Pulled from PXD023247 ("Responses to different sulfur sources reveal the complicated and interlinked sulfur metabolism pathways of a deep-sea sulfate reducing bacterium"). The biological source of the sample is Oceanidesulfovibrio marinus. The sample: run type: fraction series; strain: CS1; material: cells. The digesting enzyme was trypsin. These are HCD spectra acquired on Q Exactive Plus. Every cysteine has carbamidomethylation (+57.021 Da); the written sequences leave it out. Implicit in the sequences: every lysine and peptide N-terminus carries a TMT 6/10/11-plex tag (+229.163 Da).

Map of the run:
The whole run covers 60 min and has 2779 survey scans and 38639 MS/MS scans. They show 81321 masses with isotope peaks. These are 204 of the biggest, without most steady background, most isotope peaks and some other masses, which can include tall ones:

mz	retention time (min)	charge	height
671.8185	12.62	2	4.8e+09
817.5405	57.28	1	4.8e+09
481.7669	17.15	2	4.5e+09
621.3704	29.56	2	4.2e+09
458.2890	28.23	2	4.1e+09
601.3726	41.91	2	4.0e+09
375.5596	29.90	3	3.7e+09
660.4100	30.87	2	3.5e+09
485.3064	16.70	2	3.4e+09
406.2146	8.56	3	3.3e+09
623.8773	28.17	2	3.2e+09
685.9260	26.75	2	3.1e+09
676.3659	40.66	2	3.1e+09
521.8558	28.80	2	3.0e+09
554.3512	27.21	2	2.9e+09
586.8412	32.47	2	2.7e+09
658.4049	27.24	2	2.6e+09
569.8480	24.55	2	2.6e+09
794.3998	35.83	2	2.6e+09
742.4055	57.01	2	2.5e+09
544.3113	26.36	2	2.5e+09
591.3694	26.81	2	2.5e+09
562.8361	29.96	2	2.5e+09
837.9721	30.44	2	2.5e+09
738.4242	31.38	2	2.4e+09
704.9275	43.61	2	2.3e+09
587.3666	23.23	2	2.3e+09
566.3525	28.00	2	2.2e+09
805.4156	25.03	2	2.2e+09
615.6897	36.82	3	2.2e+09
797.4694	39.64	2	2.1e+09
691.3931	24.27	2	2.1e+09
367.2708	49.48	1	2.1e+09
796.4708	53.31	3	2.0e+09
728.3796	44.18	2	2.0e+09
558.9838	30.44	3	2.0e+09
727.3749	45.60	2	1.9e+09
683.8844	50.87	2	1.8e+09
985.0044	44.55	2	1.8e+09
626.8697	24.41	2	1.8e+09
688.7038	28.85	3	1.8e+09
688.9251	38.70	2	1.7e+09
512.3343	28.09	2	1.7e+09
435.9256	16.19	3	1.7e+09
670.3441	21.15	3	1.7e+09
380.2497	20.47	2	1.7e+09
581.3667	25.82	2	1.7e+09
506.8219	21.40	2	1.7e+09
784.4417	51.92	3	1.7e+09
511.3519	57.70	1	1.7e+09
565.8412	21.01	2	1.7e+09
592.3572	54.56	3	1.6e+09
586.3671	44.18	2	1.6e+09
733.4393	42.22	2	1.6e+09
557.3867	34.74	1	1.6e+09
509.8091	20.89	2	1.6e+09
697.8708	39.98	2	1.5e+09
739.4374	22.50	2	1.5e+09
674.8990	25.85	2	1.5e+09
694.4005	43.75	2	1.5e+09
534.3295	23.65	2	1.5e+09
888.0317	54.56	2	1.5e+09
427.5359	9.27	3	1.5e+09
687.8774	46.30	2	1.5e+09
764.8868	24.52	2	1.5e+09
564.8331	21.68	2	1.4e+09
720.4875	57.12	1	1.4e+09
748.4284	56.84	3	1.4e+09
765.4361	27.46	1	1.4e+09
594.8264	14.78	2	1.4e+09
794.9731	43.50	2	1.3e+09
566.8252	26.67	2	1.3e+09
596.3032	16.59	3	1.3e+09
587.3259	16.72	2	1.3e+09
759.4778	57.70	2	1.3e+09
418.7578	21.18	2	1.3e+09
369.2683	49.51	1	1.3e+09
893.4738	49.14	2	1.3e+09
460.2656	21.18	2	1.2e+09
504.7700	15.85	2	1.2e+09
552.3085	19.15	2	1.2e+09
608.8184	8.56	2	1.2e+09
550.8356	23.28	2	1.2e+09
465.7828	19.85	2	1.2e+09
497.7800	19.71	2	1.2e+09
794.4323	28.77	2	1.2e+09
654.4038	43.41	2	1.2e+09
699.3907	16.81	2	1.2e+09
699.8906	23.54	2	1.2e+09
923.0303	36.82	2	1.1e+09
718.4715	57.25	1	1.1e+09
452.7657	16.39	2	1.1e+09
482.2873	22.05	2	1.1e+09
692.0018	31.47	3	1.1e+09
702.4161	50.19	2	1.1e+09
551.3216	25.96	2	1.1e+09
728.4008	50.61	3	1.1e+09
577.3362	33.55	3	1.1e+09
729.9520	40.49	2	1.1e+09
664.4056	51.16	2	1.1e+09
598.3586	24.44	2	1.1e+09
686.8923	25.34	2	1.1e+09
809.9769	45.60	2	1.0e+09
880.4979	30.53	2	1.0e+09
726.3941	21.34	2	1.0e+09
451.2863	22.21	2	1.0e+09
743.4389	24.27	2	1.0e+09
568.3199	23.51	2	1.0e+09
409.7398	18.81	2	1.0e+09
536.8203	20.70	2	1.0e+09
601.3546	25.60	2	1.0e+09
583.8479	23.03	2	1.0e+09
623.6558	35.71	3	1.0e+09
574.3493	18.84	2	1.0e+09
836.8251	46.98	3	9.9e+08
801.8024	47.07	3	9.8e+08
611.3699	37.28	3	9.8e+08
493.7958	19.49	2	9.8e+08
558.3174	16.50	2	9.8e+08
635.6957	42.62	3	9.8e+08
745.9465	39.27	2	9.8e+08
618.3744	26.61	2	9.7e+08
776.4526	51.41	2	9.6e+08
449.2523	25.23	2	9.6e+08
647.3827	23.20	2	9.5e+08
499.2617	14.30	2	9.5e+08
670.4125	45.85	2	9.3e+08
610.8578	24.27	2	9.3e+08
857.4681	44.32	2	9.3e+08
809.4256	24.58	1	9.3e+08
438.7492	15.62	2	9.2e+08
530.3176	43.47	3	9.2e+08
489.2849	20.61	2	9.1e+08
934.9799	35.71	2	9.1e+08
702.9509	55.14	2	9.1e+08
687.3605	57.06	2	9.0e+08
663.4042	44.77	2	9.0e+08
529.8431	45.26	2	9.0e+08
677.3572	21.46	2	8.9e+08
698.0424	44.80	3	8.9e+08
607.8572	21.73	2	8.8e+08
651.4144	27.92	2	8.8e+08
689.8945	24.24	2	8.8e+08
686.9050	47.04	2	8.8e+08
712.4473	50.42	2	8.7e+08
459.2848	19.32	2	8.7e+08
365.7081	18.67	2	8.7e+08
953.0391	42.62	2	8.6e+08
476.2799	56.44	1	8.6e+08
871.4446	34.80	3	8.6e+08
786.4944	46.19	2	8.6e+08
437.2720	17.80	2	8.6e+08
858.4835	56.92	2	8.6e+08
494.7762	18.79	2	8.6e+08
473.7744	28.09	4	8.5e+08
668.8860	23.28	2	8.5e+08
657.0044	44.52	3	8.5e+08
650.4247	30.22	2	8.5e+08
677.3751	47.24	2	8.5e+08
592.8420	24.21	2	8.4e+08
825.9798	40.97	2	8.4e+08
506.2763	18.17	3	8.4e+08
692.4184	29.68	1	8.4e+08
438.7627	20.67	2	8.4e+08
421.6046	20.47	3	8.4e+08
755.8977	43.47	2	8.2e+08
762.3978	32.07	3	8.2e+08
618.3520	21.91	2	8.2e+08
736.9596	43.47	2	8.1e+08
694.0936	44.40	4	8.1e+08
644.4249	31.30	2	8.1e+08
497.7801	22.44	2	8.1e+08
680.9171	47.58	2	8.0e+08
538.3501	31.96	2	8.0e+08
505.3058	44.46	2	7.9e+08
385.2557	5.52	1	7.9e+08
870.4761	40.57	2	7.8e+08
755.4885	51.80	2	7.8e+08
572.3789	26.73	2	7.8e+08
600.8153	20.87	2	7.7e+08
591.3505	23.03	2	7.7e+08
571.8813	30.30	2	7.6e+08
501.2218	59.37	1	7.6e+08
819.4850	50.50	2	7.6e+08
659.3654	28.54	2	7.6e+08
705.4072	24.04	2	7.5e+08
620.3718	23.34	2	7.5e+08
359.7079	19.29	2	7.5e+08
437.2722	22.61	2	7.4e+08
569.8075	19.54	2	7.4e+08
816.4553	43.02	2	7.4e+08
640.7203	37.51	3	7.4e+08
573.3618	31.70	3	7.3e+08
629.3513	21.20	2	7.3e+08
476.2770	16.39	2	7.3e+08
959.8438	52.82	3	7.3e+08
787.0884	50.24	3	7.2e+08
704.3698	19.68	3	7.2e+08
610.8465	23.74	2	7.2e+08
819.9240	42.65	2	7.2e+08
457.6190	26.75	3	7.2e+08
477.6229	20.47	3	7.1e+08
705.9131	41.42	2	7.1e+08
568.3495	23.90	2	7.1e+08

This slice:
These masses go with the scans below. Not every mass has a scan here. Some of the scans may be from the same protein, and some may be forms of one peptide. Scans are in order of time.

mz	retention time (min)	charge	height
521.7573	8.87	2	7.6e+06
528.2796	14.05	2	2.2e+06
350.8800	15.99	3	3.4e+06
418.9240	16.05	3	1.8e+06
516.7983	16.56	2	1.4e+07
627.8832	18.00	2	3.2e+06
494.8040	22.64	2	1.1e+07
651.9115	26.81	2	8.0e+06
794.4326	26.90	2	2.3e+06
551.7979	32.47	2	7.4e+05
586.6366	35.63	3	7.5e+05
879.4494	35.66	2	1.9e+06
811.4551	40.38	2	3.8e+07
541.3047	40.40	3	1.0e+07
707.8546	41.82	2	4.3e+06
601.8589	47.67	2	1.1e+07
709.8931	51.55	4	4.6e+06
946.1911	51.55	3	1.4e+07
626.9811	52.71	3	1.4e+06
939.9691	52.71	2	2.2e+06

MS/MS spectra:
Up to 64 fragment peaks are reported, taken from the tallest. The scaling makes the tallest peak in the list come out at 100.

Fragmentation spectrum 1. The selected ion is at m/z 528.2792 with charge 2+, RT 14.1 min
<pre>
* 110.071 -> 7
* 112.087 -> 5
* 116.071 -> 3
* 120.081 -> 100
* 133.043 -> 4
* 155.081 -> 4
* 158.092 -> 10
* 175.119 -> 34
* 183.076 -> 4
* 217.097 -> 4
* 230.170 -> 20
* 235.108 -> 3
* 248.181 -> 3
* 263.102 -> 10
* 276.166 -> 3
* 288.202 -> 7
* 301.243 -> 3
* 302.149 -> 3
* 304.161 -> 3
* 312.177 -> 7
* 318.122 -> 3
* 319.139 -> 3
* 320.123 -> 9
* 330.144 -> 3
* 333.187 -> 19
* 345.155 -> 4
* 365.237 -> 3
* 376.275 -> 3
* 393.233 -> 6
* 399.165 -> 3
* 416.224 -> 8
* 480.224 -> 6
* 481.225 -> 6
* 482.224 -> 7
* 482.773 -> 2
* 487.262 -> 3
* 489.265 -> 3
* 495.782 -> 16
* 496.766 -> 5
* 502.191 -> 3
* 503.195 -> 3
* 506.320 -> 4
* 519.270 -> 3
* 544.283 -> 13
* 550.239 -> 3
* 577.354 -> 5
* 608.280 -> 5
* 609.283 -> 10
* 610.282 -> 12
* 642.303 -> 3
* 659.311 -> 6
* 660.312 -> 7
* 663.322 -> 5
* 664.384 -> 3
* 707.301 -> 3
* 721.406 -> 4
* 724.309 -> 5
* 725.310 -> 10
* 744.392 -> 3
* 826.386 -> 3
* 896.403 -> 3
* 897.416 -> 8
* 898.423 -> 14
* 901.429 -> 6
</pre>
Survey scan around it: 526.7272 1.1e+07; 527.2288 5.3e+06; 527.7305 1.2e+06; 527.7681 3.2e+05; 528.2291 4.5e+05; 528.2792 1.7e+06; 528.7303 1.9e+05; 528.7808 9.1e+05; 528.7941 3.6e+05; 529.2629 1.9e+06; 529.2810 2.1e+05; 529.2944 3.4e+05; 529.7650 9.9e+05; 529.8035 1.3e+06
Rank 1: YIASGCR - near certain, 99%
From: histidine kinase (DQK91_01155, A0A6P1ZMP8)
Matched peaks:
y1 +R	175.119
y5	550.239
y6 +I	663.322
b1 +Y	393.233
b2 +I	506.320
b3 +A	577.354
b4 +S	664.384
b5 +G	721.406
y1-NH3	158.092
y2-NH3	318.122
a1	365.237
parent-H2O 2+	519.270
immonium R-NH3	112.087
immonium C(cam)	133.043
whole tag	230.170

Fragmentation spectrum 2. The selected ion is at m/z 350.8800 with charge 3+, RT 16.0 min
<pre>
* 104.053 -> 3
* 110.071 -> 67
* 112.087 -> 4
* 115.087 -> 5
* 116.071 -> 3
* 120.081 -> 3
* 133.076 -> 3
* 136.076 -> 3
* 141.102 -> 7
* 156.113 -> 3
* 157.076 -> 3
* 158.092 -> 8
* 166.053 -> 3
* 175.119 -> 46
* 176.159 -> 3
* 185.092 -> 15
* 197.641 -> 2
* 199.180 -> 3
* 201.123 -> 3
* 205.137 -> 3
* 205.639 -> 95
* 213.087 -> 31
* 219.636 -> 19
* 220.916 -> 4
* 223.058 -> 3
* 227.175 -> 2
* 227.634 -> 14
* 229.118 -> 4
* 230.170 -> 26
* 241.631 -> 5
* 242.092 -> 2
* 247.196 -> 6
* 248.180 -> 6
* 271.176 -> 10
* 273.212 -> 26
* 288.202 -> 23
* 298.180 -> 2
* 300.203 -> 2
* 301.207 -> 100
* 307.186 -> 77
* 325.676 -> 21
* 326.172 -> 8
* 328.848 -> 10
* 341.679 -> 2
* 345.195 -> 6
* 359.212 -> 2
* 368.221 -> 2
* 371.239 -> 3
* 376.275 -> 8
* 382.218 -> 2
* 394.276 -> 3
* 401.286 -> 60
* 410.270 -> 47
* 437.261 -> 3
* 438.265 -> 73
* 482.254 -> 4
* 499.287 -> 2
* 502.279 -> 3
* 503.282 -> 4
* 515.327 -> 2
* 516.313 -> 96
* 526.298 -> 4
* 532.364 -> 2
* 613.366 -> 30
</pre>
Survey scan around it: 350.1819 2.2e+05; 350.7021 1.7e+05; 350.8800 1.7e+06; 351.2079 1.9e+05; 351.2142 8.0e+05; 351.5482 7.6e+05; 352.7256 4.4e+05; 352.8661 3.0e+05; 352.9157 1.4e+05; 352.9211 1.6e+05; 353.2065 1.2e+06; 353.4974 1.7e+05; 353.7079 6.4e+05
Rank 1: AHPDILR - near certain, 99%
From: Ribosomal protein uS12 methylthiotransferase RimO (rimO, A0A6P1ZP16)
Matched peaks:
y1 +R	175.119
y2 +L	288.202
y3 +I	401.286
y4 +D	516.313
y5 +P	613.366
y5 2+	307.186
b1 +A	301.207
b2 +H	438.265
b2 2+	219.636
b4 2+ +PD	325.676
b5 2+ +I	382.218
y1-NH3	158.092
y2-NH3	271.176
y4-NH3	499.287
y5-H2O 2+	298.180
a1	273.212
a2	410.270
PD-CO internal	185.092
IL-CO internal	199.180
DI-CO internal	201.123
PD internal	213.087
IL internal	227.175
DI internal	229.118
PDI internal	326.172
immonium H	110.071
immonium R-NH3	112.087
whole tag	230.170

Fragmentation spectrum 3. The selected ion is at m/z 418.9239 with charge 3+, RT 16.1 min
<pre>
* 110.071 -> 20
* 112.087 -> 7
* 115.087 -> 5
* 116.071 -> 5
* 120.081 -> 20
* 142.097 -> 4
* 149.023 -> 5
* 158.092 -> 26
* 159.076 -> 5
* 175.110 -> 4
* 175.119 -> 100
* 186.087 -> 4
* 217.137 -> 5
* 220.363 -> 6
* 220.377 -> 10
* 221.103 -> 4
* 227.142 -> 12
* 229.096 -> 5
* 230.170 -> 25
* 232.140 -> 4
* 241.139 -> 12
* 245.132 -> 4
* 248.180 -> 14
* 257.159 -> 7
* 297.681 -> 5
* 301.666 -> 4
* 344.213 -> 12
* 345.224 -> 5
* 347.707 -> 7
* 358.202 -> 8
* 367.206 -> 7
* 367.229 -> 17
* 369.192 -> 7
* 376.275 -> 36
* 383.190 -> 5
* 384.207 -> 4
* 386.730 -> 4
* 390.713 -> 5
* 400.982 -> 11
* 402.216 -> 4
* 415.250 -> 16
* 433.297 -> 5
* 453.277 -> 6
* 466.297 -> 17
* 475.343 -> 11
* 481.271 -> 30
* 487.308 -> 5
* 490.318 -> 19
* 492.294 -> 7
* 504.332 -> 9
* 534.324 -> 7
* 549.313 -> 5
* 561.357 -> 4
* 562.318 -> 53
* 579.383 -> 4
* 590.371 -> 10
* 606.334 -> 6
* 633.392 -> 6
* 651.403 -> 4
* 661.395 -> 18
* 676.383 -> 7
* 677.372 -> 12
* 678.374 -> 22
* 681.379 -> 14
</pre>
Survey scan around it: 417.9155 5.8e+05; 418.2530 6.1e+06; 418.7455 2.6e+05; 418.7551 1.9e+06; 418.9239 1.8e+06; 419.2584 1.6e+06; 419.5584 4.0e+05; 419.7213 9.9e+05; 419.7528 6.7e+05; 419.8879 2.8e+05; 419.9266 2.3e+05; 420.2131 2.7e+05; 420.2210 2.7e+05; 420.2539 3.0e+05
Rank 1: NHLADVK - very likely, 85%
From: IclR family transcriptional regulator (E8L03_00910, A0ABX6NAF1)
Matched peaks:
y1 +K	376.275
y2 +V	475.343
y3 +D	590.371
b1 +N	344.213
b2 +H	481.271
b2 2+	241.139
b3 2+ +L	297.681
b5 2+ +AD	390.713
a2	453.277
immonium H	110.071
whole tag	230.170

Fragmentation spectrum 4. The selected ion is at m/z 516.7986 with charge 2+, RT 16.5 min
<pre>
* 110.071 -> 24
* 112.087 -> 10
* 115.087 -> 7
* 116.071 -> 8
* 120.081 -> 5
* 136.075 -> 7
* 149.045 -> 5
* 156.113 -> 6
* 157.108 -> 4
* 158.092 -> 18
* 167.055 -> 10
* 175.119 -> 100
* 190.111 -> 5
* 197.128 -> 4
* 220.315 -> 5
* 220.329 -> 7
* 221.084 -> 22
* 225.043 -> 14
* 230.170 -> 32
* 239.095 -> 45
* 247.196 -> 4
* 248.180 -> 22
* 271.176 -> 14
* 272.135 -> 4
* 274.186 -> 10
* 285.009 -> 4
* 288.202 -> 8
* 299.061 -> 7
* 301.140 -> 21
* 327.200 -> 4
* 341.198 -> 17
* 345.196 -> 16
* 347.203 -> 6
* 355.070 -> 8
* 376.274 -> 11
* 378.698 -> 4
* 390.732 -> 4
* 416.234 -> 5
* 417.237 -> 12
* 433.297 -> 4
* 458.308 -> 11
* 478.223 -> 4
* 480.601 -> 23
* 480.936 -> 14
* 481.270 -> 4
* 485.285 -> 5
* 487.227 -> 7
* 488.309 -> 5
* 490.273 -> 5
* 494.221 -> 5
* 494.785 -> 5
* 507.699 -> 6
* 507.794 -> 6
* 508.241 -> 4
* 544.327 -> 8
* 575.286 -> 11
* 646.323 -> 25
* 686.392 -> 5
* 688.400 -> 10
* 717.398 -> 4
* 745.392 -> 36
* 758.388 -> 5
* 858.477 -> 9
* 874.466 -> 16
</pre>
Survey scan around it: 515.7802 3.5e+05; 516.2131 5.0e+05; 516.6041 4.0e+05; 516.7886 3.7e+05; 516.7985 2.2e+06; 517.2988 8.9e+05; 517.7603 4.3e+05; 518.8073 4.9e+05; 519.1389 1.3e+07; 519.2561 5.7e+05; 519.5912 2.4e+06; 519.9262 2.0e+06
Rank 1: DTEAVIR - very likely, 95%
From: Glycosyltransferase (E8L03_19415, A0ABX6NML0)
Matched peaks:
y1 +R	175.119
y2 +I	288.202
y4 +AV	458.308
y6 +TE	688.400
b1 +D	345.196
b3 +TE	575.286
b4 +A	646.323
b5 +V	745.392
b6 +I	858.477
y1-H2O	157.108
y1-NH3	158.092
y2-NH3	271.176
a5	717.398
parent-H2O 2+	507.794
immonium R-NH3	112.087
whole tag	230.170

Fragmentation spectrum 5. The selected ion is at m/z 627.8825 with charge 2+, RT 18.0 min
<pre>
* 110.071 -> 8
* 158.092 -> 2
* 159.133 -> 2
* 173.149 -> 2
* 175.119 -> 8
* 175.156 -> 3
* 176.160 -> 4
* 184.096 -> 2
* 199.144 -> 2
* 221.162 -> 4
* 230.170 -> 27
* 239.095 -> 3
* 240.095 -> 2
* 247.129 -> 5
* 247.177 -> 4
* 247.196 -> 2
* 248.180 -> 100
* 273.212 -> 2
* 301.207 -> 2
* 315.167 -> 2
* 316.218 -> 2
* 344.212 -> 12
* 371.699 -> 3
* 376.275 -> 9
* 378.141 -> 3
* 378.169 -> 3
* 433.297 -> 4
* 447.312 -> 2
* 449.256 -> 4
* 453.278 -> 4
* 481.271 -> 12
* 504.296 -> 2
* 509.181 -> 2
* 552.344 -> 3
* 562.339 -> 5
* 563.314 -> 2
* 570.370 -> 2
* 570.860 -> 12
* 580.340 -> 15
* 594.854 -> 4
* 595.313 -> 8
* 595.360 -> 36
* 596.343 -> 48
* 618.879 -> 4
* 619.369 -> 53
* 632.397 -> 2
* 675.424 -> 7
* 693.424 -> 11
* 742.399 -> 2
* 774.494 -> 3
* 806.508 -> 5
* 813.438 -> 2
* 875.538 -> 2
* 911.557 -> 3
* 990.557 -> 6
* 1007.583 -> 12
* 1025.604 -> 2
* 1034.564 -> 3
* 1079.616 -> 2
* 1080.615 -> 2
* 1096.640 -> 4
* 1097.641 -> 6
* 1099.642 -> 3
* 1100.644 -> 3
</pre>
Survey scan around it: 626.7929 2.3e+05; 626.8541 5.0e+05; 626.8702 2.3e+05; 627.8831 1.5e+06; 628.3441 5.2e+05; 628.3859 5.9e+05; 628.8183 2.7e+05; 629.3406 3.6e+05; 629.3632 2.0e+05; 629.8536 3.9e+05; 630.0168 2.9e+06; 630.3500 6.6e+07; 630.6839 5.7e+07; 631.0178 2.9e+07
Rank 1: unidentified

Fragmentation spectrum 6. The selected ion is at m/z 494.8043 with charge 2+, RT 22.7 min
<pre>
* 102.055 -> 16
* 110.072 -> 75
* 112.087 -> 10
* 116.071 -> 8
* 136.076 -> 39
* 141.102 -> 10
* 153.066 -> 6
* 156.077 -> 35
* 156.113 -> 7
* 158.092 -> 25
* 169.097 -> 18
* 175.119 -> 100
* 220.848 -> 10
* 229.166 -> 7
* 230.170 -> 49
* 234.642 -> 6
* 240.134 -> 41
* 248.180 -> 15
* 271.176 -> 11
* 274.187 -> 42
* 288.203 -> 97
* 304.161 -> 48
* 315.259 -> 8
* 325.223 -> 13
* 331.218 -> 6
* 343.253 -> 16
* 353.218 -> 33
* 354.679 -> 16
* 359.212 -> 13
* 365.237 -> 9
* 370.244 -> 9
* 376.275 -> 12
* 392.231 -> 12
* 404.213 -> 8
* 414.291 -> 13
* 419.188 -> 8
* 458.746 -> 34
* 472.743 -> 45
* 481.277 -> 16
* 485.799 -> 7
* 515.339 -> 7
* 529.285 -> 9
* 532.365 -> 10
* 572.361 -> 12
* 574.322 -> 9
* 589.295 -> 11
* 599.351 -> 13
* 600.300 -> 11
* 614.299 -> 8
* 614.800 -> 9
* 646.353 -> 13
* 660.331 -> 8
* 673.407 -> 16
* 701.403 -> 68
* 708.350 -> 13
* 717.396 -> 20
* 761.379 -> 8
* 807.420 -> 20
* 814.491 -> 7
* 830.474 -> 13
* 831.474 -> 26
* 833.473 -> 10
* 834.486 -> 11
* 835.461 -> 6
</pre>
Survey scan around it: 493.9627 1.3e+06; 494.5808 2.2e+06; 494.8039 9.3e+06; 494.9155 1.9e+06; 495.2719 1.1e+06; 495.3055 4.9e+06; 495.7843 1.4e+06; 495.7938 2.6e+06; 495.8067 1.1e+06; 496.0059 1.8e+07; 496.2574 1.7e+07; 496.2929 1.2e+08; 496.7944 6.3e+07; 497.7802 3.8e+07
Rank 1: LATGELR - likely, 80%
From: histidine kinase (DQK91_01155, A0A6P1ZMP8), if the peptide is right
Matched peaks:
y1 +R	175.119
y2 +L	288.203
y6	646.353
b1 +L	343.253
b2 +A	414.291
b3 +T	515.339
b4 +G	572.361
b5 +E	701.403
b6 +L	814.491
y1-NH3	158.092
y2-NH3	271.176
a1	315.259
a5	673.407
parent-H2O 2+	485.799
immonium E	102.055
immonium R-NH3	112.087
whole tag	230.170

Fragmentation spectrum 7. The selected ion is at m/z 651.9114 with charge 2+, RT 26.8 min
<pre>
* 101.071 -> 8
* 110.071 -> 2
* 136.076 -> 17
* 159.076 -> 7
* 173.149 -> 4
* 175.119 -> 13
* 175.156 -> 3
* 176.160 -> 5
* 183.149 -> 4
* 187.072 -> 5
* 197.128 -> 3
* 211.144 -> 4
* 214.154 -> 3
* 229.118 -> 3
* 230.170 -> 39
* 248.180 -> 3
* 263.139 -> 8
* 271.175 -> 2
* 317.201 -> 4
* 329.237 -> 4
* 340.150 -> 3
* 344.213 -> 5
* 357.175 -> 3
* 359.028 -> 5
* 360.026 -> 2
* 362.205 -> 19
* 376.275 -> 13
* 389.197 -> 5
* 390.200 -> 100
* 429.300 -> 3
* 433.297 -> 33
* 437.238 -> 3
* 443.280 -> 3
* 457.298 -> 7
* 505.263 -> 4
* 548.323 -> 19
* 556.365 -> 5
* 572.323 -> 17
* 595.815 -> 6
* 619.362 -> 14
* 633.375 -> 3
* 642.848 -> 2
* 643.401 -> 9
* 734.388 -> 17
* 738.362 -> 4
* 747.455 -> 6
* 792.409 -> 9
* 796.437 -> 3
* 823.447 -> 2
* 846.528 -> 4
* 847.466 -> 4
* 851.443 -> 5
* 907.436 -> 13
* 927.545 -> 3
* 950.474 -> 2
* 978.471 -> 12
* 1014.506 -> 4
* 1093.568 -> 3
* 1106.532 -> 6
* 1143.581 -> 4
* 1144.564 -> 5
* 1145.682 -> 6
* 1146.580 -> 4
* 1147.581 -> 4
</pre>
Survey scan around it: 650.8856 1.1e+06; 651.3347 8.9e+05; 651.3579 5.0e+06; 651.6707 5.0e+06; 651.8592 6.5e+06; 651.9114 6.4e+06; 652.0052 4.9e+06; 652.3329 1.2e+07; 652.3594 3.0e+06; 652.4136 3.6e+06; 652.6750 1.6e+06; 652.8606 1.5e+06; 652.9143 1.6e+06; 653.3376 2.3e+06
Rank 1: NLVSNAVK - very likely, 90%
From: histidine kinase (DQK91_01155, A0A6P1ZMP8)
Matched peaks:
y1 +K	376.275
y5	747.455
y6 +V	846.528
b1 +N	344.213
b2 +L	457.298
b3 +V	556.365
b4 +S	643.401
b7 +NAV	927.545
a2	429.300
whole tag	230.170

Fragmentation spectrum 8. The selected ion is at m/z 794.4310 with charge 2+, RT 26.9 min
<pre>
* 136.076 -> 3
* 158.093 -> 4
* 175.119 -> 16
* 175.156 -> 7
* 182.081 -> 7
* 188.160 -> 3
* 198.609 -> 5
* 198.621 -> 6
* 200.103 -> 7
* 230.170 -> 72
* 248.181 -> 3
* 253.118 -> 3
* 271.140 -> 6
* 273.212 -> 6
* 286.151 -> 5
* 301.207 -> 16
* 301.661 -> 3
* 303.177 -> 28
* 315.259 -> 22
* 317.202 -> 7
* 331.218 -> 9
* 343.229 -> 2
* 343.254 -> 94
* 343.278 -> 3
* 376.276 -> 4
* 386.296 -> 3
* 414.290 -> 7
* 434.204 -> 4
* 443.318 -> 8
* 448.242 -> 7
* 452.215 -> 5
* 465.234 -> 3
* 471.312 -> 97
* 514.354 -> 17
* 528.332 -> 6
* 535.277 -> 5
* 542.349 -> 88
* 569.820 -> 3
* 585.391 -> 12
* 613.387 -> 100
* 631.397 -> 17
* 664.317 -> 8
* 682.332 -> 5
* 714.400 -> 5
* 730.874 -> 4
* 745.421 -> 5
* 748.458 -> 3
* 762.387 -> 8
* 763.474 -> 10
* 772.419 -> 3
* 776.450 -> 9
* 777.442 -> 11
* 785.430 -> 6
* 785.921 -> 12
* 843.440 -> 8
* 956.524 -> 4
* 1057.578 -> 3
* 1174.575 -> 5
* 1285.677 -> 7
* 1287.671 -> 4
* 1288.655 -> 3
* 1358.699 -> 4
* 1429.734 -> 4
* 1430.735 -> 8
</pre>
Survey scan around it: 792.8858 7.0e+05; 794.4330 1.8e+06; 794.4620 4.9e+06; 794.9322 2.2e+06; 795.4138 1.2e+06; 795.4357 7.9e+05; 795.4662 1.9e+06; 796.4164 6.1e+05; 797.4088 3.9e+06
Rank 1: ALNGEELTVEQR - near certain, 99%
From: histidine kinase (DQK91_01155, A0A6P1ZMP8)
Matched peaks:
y1 +R	175.119
y2 +Q	303.177
y6	745.421
y10	1174.575
y11 +L	1287.671
b1 +A	301.207
b2 +L	414.290
b3 +N	528.332
b5 +GE	714.400
b6 +E	843.440
b7 +L	956.524
b8 +T	1057.578
b10 +VE	1285.677
y1-NH3	158.093
y2-NH3	286.151
a1	273.212
a2	386.296
parent-H2O 2+	785.430
parent-NH3 2+	785.921
whole tag	230.170

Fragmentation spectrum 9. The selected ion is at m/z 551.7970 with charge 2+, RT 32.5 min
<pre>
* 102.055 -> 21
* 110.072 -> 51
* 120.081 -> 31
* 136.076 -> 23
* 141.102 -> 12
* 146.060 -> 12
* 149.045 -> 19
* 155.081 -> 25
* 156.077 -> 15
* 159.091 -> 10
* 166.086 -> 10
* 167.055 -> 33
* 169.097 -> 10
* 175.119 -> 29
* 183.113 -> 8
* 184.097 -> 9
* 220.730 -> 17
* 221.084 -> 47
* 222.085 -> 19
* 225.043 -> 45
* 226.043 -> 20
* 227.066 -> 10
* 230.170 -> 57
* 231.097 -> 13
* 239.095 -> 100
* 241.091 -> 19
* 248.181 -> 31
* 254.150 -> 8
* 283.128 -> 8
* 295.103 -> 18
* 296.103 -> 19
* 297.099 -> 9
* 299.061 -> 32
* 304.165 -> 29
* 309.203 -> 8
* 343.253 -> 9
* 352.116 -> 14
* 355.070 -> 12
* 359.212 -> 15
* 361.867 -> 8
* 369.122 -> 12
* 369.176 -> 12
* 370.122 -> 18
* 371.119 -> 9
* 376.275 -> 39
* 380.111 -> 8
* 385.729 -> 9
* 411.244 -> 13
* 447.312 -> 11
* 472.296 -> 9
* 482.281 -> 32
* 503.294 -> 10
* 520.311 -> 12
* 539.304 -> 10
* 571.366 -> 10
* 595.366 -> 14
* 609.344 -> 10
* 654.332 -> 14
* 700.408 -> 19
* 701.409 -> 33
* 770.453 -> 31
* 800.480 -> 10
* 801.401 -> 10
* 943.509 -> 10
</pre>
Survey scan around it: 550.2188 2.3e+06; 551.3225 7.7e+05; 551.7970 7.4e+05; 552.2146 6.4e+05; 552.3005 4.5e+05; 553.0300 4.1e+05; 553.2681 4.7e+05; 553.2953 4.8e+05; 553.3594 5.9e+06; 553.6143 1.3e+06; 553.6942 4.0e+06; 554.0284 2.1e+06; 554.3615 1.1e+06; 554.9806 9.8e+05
Rank 1: unknown

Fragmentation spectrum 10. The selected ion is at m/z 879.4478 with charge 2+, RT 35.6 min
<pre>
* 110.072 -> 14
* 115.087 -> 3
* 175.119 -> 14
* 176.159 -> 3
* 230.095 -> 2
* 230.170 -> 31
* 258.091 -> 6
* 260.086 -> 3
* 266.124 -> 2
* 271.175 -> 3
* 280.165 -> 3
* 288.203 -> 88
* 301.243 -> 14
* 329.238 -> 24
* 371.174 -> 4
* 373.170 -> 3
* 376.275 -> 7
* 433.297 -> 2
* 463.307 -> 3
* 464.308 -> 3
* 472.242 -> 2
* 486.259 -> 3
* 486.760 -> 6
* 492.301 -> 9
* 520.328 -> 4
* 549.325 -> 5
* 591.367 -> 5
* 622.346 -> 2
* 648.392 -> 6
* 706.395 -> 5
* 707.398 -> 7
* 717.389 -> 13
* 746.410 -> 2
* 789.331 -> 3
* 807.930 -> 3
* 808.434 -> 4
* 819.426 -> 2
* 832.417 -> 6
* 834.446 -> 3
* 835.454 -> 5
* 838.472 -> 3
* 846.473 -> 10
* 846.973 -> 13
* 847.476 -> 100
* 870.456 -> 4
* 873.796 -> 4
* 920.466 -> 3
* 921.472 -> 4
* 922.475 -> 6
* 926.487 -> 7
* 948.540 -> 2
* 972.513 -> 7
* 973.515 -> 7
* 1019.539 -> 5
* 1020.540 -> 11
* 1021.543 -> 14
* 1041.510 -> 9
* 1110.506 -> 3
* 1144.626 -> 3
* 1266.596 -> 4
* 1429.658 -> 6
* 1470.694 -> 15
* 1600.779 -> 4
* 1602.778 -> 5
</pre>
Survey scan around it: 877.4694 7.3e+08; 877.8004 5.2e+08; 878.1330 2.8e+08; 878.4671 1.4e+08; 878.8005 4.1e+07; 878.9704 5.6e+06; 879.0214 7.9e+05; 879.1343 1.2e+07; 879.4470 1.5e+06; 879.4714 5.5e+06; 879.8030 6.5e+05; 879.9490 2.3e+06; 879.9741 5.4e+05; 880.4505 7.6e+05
Rank 1: VYGVYDDASGVDIR - near certain, 99%
From: Alkyl hydroperoxide reductase C (E8L03_16885, A0ABX6NP67)
Matched peaks:
y1 +R	175.119
y2 +I	288.203
y7	717.389
y8 +D	832.417
y10 +YD	1110.506
y12 +GV	1266.596
y13 +Y	1429.658
b1 +V	329.238
b2 +Y	492.301
b3 +G	549.325
b4 +V	648.392
b6 +YD	926.487
b7 +D	1041.510
b12	1470.694
y2-NH3	271.175
a1	301.243
a2	464.308
whole tag	230.170

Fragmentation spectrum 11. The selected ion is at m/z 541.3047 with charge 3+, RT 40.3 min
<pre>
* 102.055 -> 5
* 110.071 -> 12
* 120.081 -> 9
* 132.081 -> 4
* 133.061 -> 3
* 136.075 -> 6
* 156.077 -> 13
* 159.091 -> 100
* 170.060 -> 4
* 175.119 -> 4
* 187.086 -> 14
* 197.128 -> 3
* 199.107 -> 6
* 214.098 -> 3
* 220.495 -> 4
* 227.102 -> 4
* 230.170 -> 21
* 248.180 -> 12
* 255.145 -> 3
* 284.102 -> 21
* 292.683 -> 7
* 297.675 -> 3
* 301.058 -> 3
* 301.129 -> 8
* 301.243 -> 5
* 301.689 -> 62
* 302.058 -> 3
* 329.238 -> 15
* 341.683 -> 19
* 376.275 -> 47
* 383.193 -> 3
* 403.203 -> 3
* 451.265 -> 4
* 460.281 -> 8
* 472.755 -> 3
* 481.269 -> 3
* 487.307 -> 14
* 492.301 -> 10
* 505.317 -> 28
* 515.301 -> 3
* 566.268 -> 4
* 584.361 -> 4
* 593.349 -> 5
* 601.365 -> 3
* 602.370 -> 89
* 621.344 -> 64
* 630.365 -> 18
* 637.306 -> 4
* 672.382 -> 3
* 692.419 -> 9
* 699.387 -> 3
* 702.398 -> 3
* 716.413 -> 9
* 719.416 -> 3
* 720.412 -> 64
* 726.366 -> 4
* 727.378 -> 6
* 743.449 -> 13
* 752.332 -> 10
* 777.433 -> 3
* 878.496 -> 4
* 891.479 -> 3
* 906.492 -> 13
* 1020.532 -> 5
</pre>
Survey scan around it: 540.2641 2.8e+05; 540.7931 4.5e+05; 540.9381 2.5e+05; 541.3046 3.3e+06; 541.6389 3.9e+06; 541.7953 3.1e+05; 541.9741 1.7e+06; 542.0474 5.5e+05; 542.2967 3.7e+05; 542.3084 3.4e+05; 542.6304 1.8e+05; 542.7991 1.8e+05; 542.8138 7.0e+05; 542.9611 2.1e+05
Rank 1: VYEVWNPEK - near certain, 99%
From: Alkyl hydroperoxide reductase C (E8L03_16885, A0ABX6NP67)
Matched peaks:
y1 +K	376.275
y2 +E	505.317
y3 +P	602.370
y3 2+	301.689
y4 +N	716.413
b1 +V	329.238
b2 +Y	492.301
b3 +E	621.344
b4 +V	720.412
b5 +W	906.492
b6 +N	1020.532
y2-H2O	487.307
y3-H2O	584.361
y3-H2O 2+	292.683
y4-NH3	699.387
b4-H2O	702.398
a1	301.243
a3	593.349
a4	692.419
a5	878.496
PE-CO internal	199.107
PE internal	227.102
WN internal	301.129
immonium E	102.055
immonium Y	136.075
immonium W	159.091
whole tag	230.170

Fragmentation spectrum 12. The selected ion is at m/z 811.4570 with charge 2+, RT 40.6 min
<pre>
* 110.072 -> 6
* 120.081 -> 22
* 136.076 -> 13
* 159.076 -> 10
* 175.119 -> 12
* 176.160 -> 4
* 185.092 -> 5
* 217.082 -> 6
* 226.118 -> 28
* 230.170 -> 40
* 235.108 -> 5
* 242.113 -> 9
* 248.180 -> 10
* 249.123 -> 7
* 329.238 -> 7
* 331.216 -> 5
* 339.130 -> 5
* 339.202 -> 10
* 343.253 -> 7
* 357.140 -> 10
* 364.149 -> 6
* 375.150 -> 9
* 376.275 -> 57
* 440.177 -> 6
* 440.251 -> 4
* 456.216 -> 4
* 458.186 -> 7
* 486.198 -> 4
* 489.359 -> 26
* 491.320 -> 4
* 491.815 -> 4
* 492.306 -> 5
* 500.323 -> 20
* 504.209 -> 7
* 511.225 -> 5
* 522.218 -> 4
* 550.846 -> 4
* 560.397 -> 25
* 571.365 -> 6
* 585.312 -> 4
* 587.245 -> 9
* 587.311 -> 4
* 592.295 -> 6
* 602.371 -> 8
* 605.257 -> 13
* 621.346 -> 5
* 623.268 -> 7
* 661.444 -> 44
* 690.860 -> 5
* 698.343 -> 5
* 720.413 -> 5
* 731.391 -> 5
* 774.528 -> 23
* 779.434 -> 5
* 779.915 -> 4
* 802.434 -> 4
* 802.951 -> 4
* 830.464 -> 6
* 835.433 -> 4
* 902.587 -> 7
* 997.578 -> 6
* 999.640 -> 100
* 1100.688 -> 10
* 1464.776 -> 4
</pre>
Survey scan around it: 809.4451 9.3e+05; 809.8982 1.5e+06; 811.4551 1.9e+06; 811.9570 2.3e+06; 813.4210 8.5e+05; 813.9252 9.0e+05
The same neutral mass as scan 11, at another charge and at about the same time. Shared peaks include that scan's b1, b2, b3, b4, y1 and y3.
Rank 1: VYEVWNPEK - very likely, 90%
From: Alkyl hydroperoxide reductase C (E8L03_16885, A0ABX6NP67)
Matched peaks:
y1 +K	376.275
y3 +PE	602.371
b1 +V	329.238
b2 +Y	492.306
b3 +E	621.346
b4 +V	720.413
immonium Y	136.076
whole tag	230.170

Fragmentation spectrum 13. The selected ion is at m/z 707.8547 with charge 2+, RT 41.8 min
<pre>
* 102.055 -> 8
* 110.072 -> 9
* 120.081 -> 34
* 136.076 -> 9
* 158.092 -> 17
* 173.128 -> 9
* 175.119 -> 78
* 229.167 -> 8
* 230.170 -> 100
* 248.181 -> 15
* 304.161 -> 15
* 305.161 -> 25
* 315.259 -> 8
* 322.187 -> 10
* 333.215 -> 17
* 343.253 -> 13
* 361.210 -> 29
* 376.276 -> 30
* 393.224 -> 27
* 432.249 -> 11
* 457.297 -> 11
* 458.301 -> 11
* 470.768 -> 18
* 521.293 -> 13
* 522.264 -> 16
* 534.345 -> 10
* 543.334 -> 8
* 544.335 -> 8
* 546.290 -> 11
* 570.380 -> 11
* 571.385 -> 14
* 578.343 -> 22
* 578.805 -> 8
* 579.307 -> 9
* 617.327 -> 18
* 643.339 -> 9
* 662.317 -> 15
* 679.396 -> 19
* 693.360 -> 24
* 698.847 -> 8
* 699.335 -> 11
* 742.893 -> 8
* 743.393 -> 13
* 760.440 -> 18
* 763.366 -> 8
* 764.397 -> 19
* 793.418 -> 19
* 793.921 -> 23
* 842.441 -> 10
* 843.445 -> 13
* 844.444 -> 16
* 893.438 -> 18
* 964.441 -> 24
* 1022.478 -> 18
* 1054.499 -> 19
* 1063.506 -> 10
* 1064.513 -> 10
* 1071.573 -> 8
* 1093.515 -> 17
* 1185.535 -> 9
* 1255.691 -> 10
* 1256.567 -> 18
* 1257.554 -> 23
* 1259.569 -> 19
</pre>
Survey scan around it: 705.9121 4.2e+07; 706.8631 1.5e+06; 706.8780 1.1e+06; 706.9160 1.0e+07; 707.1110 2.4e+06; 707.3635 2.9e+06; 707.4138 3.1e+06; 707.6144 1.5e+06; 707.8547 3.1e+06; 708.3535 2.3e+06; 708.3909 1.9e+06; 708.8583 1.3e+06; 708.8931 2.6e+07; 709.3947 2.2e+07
Rank 1: MANAFEEAFR - near certain, 99%
From: Glycosyltransferase (E8L03_19415, A0ABX6NML0)
Matched peaks:
y1 +R	175.119
y2 +F	322.187
y3 +A	393.224
y4 +E	522.264
y9	1054.499
b1 +M	361.210
b2 +A	432.249
b3 +N	546.290
b4 +A	617.327
b5 +F	764.397
b6 +E	893.438
b7 +E	1022.478
b8 +A	1093.515
y1-NH3	158.092
y2-NH3	305.161
a1	333.215
parent-H2O 2+	698.847
parent-NH3 2+	699.335
immonium E	102.055
immonium F	120.081
whole tag	230.170

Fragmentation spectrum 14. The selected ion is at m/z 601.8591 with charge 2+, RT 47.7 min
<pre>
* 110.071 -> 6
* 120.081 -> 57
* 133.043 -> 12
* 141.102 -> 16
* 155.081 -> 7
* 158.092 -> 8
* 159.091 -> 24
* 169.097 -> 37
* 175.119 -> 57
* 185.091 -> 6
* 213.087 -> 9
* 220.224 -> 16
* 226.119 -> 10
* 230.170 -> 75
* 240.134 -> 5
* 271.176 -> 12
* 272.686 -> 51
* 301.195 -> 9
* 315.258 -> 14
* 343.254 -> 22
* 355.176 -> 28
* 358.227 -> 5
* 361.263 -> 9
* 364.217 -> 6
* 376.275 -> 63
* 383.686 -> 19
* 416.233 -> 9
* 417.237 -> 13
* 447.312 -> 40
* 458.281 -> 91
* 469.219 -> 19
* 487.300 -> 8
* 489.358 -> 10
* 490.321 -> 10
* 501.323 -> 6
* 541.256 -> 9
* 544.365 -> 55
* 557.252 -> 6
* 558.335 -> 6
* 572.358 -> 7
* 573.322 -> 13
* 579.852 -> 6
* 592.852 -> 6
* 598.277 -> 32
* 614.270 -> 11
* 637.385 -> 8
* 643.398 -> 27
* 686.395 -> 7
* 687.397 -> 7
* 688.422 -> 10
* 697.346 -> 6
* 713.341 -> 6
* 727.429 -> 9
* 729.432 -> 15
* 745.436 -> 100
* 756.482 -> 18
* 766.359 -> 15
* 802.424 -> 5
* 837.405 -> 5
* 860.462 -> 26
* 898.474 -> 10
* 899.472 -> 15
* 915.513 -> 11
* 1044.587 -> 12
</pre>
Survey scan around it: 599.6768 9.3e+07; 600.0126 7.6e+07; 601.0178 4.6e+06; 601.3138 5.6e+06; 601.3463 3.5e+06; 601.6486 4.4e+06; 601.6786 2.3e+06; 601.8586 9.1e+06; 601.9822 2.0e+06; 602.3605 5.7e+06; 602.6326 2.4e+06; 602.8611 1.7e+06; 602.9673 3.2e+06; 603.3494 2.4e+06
Rank 1: IN[Deamidated]GLTWLR - near certain, 99%
From: Ribosomal protein uS12 methylthiotransferase RimO (rimO, A0A6P1ZP16)
Matched peaks:
y1 +R	175.119
y6	745.436
y7 +N[Deamidated]	860.462
b1 +I	343.254
b2 +N[Deamidated]	458.281
b5 +GLT	729.432
b6 +W	915.513
y1-NH3	158.092
y2-NH3	271.176
y6-H2O	727.429
y6-H2O 2+	364.217
a1	315.258
parent-H2O 2+	592.852
immonium W	159.091
whole tag	230.170

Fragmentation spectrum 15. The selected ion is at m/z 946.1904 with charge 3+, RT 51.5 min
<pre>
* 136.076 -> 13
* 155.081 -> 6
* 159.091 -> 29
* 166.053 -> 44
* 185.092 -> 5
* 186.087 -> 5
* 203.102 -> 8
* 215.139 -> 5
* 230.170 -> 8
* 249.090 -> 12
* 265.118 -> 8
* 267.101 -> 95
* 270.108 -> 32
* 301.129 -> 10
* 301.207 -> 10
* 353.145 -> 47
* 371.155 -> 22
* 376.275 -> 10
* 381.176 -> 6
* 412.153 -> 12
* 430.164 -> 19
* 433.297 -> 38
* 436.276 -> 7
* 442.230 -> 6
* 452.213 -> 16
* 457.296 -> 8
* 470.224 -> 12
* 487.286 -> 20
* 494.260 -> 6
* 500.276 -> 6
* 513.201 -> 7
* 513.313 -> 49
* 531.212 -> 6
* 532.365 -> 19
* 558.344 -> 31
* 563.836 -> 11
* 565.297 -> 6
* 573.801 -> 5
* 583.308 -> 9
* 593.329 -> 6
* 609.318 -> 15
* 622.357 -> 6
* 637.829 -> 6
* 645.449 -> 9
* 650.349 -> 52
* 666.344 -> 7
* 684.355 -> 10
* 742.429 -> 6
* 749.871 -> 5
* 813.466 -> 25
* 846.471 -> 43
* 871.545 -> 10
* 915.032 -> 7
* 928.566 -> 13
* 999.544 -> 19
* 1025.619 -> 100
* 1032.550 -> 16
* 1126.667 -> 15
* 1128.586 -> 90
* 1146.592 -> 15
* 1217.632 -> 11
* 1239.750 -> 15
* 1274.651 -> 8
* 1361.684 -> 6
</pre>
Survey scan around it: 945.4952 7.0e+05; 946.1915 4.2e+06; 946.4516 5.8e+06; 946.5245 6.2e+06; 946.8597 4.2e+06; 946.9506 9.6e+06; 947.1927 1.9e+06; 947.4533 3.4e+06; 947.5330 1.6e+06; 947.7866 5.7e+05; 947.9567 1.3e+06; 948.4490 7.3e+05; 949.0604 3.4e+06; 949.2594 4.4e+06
Rank 1: GVATPSAWEPGDTVLTPGPELVGK - near certain, 99%
From: Alkyl hydroperoxide reductase C (E8L03_16885, A0ABX6NP67)
Matched peaks:
y1 +K	376.275
y2 +G	433.297
y3 +V	532.365
y4 +L	645.449
y6 +PE	871.545
y6 2+	436.276
y7 +G	928.566
y8 +P	1025.619
y8 2+	513.313
y9 +T	1126.667
y9 2+	563.836
y10 +L	1239.750
b3 +GVA	457.296
b4 +T	558.344
b6 +PS	742.429
b7 +A	813.466
b8 +W	999.544
b9 +E	1128.586
y15-NH3 2+	846.471
y22-NH3 2+	1217.632
PG internal	155.081
PS internal	185.092
LT internal	215.139
PGD internal	270.108
PGDT internal	371.155
PGPE internal	381.176
PGDTV internal	470.224
PGPEL internal	494.260
PGDTVL internal	583.308
PGPELV internal	593.329
immonium W	159.091
whole tag	230.170

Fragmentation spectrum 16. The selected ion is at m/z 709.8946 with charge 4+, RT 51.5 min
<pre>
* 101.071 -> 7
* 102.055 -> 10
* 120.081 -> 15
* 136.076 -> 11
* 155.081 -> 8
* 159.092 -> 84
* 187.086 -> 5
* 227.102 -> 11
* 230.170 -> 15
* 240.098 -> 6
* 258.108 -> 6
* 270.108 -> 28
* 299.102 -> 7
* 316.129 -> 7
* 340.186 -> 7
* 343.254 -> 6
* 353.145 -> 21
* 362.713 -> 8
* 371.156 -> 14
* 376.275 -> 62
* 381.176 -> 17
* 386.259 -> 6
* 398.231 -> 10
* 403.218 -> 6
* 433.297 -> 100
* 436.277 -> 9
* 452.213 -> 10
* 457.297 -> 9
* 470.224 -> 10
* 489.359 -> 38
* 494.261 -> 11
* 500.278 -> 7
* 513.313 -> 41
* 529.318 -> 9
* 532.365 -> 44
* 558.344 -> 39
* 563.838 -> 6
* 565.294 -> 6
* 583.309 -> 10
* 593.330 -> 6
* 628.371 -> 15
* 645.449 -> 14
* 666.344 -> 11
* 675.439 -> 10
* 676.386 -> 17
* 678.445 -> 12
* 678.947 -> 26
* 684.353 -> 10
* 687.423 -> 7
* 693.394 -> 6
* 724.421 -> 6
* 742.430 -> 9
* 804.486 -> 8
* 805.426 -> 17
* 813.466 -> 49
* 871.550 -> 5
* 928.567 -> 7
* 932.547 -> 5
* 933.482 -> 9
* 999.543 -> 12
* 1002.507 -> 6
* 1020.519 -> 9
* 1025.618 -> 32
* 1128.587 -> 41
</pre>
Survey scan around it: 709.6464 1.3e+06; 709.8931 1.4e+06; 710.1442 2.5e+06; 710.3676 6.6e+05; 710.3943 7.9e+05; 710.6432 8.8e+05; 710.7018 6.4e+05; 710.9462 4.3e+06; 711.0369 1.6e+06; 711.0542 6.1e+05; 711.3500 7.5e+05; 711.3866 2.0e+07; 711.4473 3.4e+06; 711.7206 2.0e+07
Same neutral mass as scan 15, in a different charge state and at about the same time. Recurring here: scan 15's y3, y4, y6, y6 2+, y7, y8, y8 2+ and y9 2+.
Rank 1: GVATPSAWEPGDTVLTPGPELVGK - near certain, 99%
From: Alkyl hydroperoxide reductase C (E8L03_16885, A0ABX6NP67)
Matched peaks:
y1 +K	376.275
y2 +G	433.297
y3 +V	532.365
y4 +L	645.449
y6 +PE	871.550
y6 2+	436.277
y7 +G	928.567
y8 +P	1025.618
y8 2+	513.313
y9 2+ +T	563.838
b2 +GV	386.259
b3 +A	457.297
b4 +T	558.344
b6 +PS	742.430
b7 +A	813.466
b8 +W	999.543
b9 +E	1128.587
b6-H2O	724.421
PG internal	155.081
EP internal	227.102
PGD internal	270.108
WE internal	316.129
PEL internal	340.186
PGDT internal	371.156
PGPE internal	381.176
PGDTV internal	470.224
PGPEL internal	494.261
PGDTVL internal	583.309
PGPELV internal	593.330
immonium E	102.055
immonium W	159.092
whole tag	230.170

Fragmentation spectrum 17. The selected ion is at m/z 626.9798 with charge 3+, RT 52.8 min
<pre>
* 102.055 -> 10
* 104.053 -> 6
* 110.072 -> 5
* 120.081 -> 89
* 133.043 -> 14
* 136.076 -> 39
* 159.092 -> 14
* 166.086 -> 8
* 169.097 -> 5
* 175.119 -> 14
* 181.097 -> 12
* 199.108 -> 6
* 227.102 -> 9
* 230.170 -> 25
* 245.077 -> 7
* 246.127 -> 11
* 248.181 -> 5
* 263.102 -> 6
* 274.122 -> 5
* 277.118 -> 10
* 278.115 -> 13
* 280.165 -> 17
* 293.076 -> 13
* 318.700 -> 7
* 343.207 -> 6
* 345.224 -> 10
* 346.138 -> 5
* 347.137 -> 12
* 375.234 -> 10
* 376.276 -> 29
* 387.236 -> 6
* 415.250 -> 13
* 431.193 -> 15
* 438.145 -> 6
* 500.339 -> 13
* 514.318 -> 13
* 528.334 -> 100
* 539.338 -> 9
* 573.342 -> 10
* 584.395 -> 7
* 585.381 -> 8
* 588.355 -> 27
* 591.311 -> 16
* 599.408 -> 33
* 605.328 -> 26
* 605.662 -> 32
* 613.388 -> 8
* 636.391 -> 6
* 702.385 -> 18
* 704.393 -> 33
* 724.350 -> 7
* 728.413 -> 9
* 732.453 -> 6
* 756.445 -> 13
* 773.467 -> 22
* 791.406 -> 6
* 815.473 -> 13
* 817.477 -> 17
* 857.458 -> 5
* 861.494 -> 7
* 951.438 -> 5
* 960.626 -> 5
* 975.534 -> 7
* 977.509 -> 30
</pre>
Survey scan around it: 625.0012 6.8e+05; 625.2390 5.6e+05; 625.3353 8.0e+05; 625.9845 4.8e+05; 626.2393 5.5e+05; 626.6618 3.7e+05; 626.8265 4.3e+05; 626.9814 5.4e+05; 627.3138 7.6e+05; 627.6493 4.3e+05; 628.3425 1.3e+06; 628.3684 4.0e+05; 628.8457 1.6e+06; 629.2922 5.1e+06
Rank 1: GNLVDEACSMLDGLR - very likely, 90%
From: histidine kinase (DQK91_01155, A0A6P1ZMP8)
Matched peaks:
y1 +R	175.119
y3 +GL	345.224
y7	791.406
y8 +C	951.438
b3 +GNL	514.318
b4 +V	613.388
b5 +D	728.413
b6 +E	857.458
immonium E	102.055
immonium M	104.053
immonium C(cam)	133.043
whole tag	230.170
Another precursor seems to contribute: TIEEIYEPFLIQR, charge 3, m/z 627.35; its peaks: b3 573.342, b4 702.385, y6 773.467, b5 815.473

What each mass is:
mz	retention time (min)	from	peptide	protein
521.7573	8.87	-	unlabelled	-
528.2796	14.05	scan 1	YIASGCR	histidine kinase (A0A6P1ZMP8)
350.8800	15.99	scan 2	AHPDILR	rimO
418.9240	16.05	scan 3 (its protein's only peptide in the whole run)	NHLADVK	IclR family transcriptional regulator (A0ABX6NAF1) (rests on one peptide)
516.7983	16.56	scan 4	DTEAVIR	Glycosyltransferase (A0ABX6NML0)
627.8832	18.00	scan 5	unlabelled	-
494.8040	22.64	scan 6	LATGELR (uncertain)	histidine kinase (A0A6P1ZMP8), if the peptide is right
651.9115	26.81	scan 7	NLVSNAVK	histidine kinase (A0A6P1ZMP8)
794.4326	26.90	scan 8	ALNGEELTVEQR	histidine kinase (A0A6P1ZMP8)
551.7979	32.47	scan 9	unlabelled	-
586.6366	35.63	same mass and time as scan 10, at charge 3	VYGVYDDASGVDIR	Alkyl hydroperoxide reductase C (A0ABX6NP67)
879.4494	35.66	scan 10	VYGVYDDASGVDIR	Alkyl hydroperoxide reductase C (A0ABX6NP67)
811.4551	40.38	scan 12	VYEVWNPEK	Alkyl hydroperoxide reductase C (A0ABX6NP67)
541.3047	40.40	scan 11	VYEVWNPEK	Alkyl hydroperoxide reductase C (A0ABX6NP67)
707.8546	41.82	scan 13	MANAFEEAFR	Glycosyltransferase (A0ABX6NML0)
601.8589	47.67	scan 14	IN[Deamidated]GLTWLR	rimO
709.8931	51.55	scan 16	GVATPSAWEPGDTVLTPGPELVGK	Alkyl hydroperoxide reductase C (A0ABX6NP67)
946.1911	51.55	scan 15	GVATPSAWEPGDTVLTPGPELVGK	Alkyl hydroperoxide reductase C (A0ABX6NP67)
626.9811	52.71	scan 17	GNLVDEACSMLDGLR	histidine kinase (A0A6P1ZMP8)
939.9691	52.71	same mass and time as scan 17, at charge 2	GNLVDEACSMLDGLR	histidine kinase (A0A6P1ZMP8)

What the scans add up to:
- Scans 1, 7, 8 and 17: 4 peptides of histidine kinase (DQK91_01155, A0A6P1ZMP8). These scans cover residues 91-102, 1486-1493, 1819-1825 and 1845-1859 of its 1874 residues. Scan 6 may belong here too.
- Scans 2 and 14: 2 peptides of Ribosomal protein uS12 methylthiotransferase RimO (rimO, A0A6P1ZP16). These scans cover residues 245-252 and 290-296 of its 464 residues.
- Scans 4 and 13: 2 peptides of Glycosyltransferase (E8L03_19415, A0ABX6NML0). These scans cover residues 101-110 and 180-186 of its 274 residues.
- Scans 10, 11, 12, 15 and 16: 3 peptides of Alkyl hydroperoxide reductase C (E8L03_16885, A0ABX6NP67). These scans cover residues 129-142 and 184-216 of its 222 residues.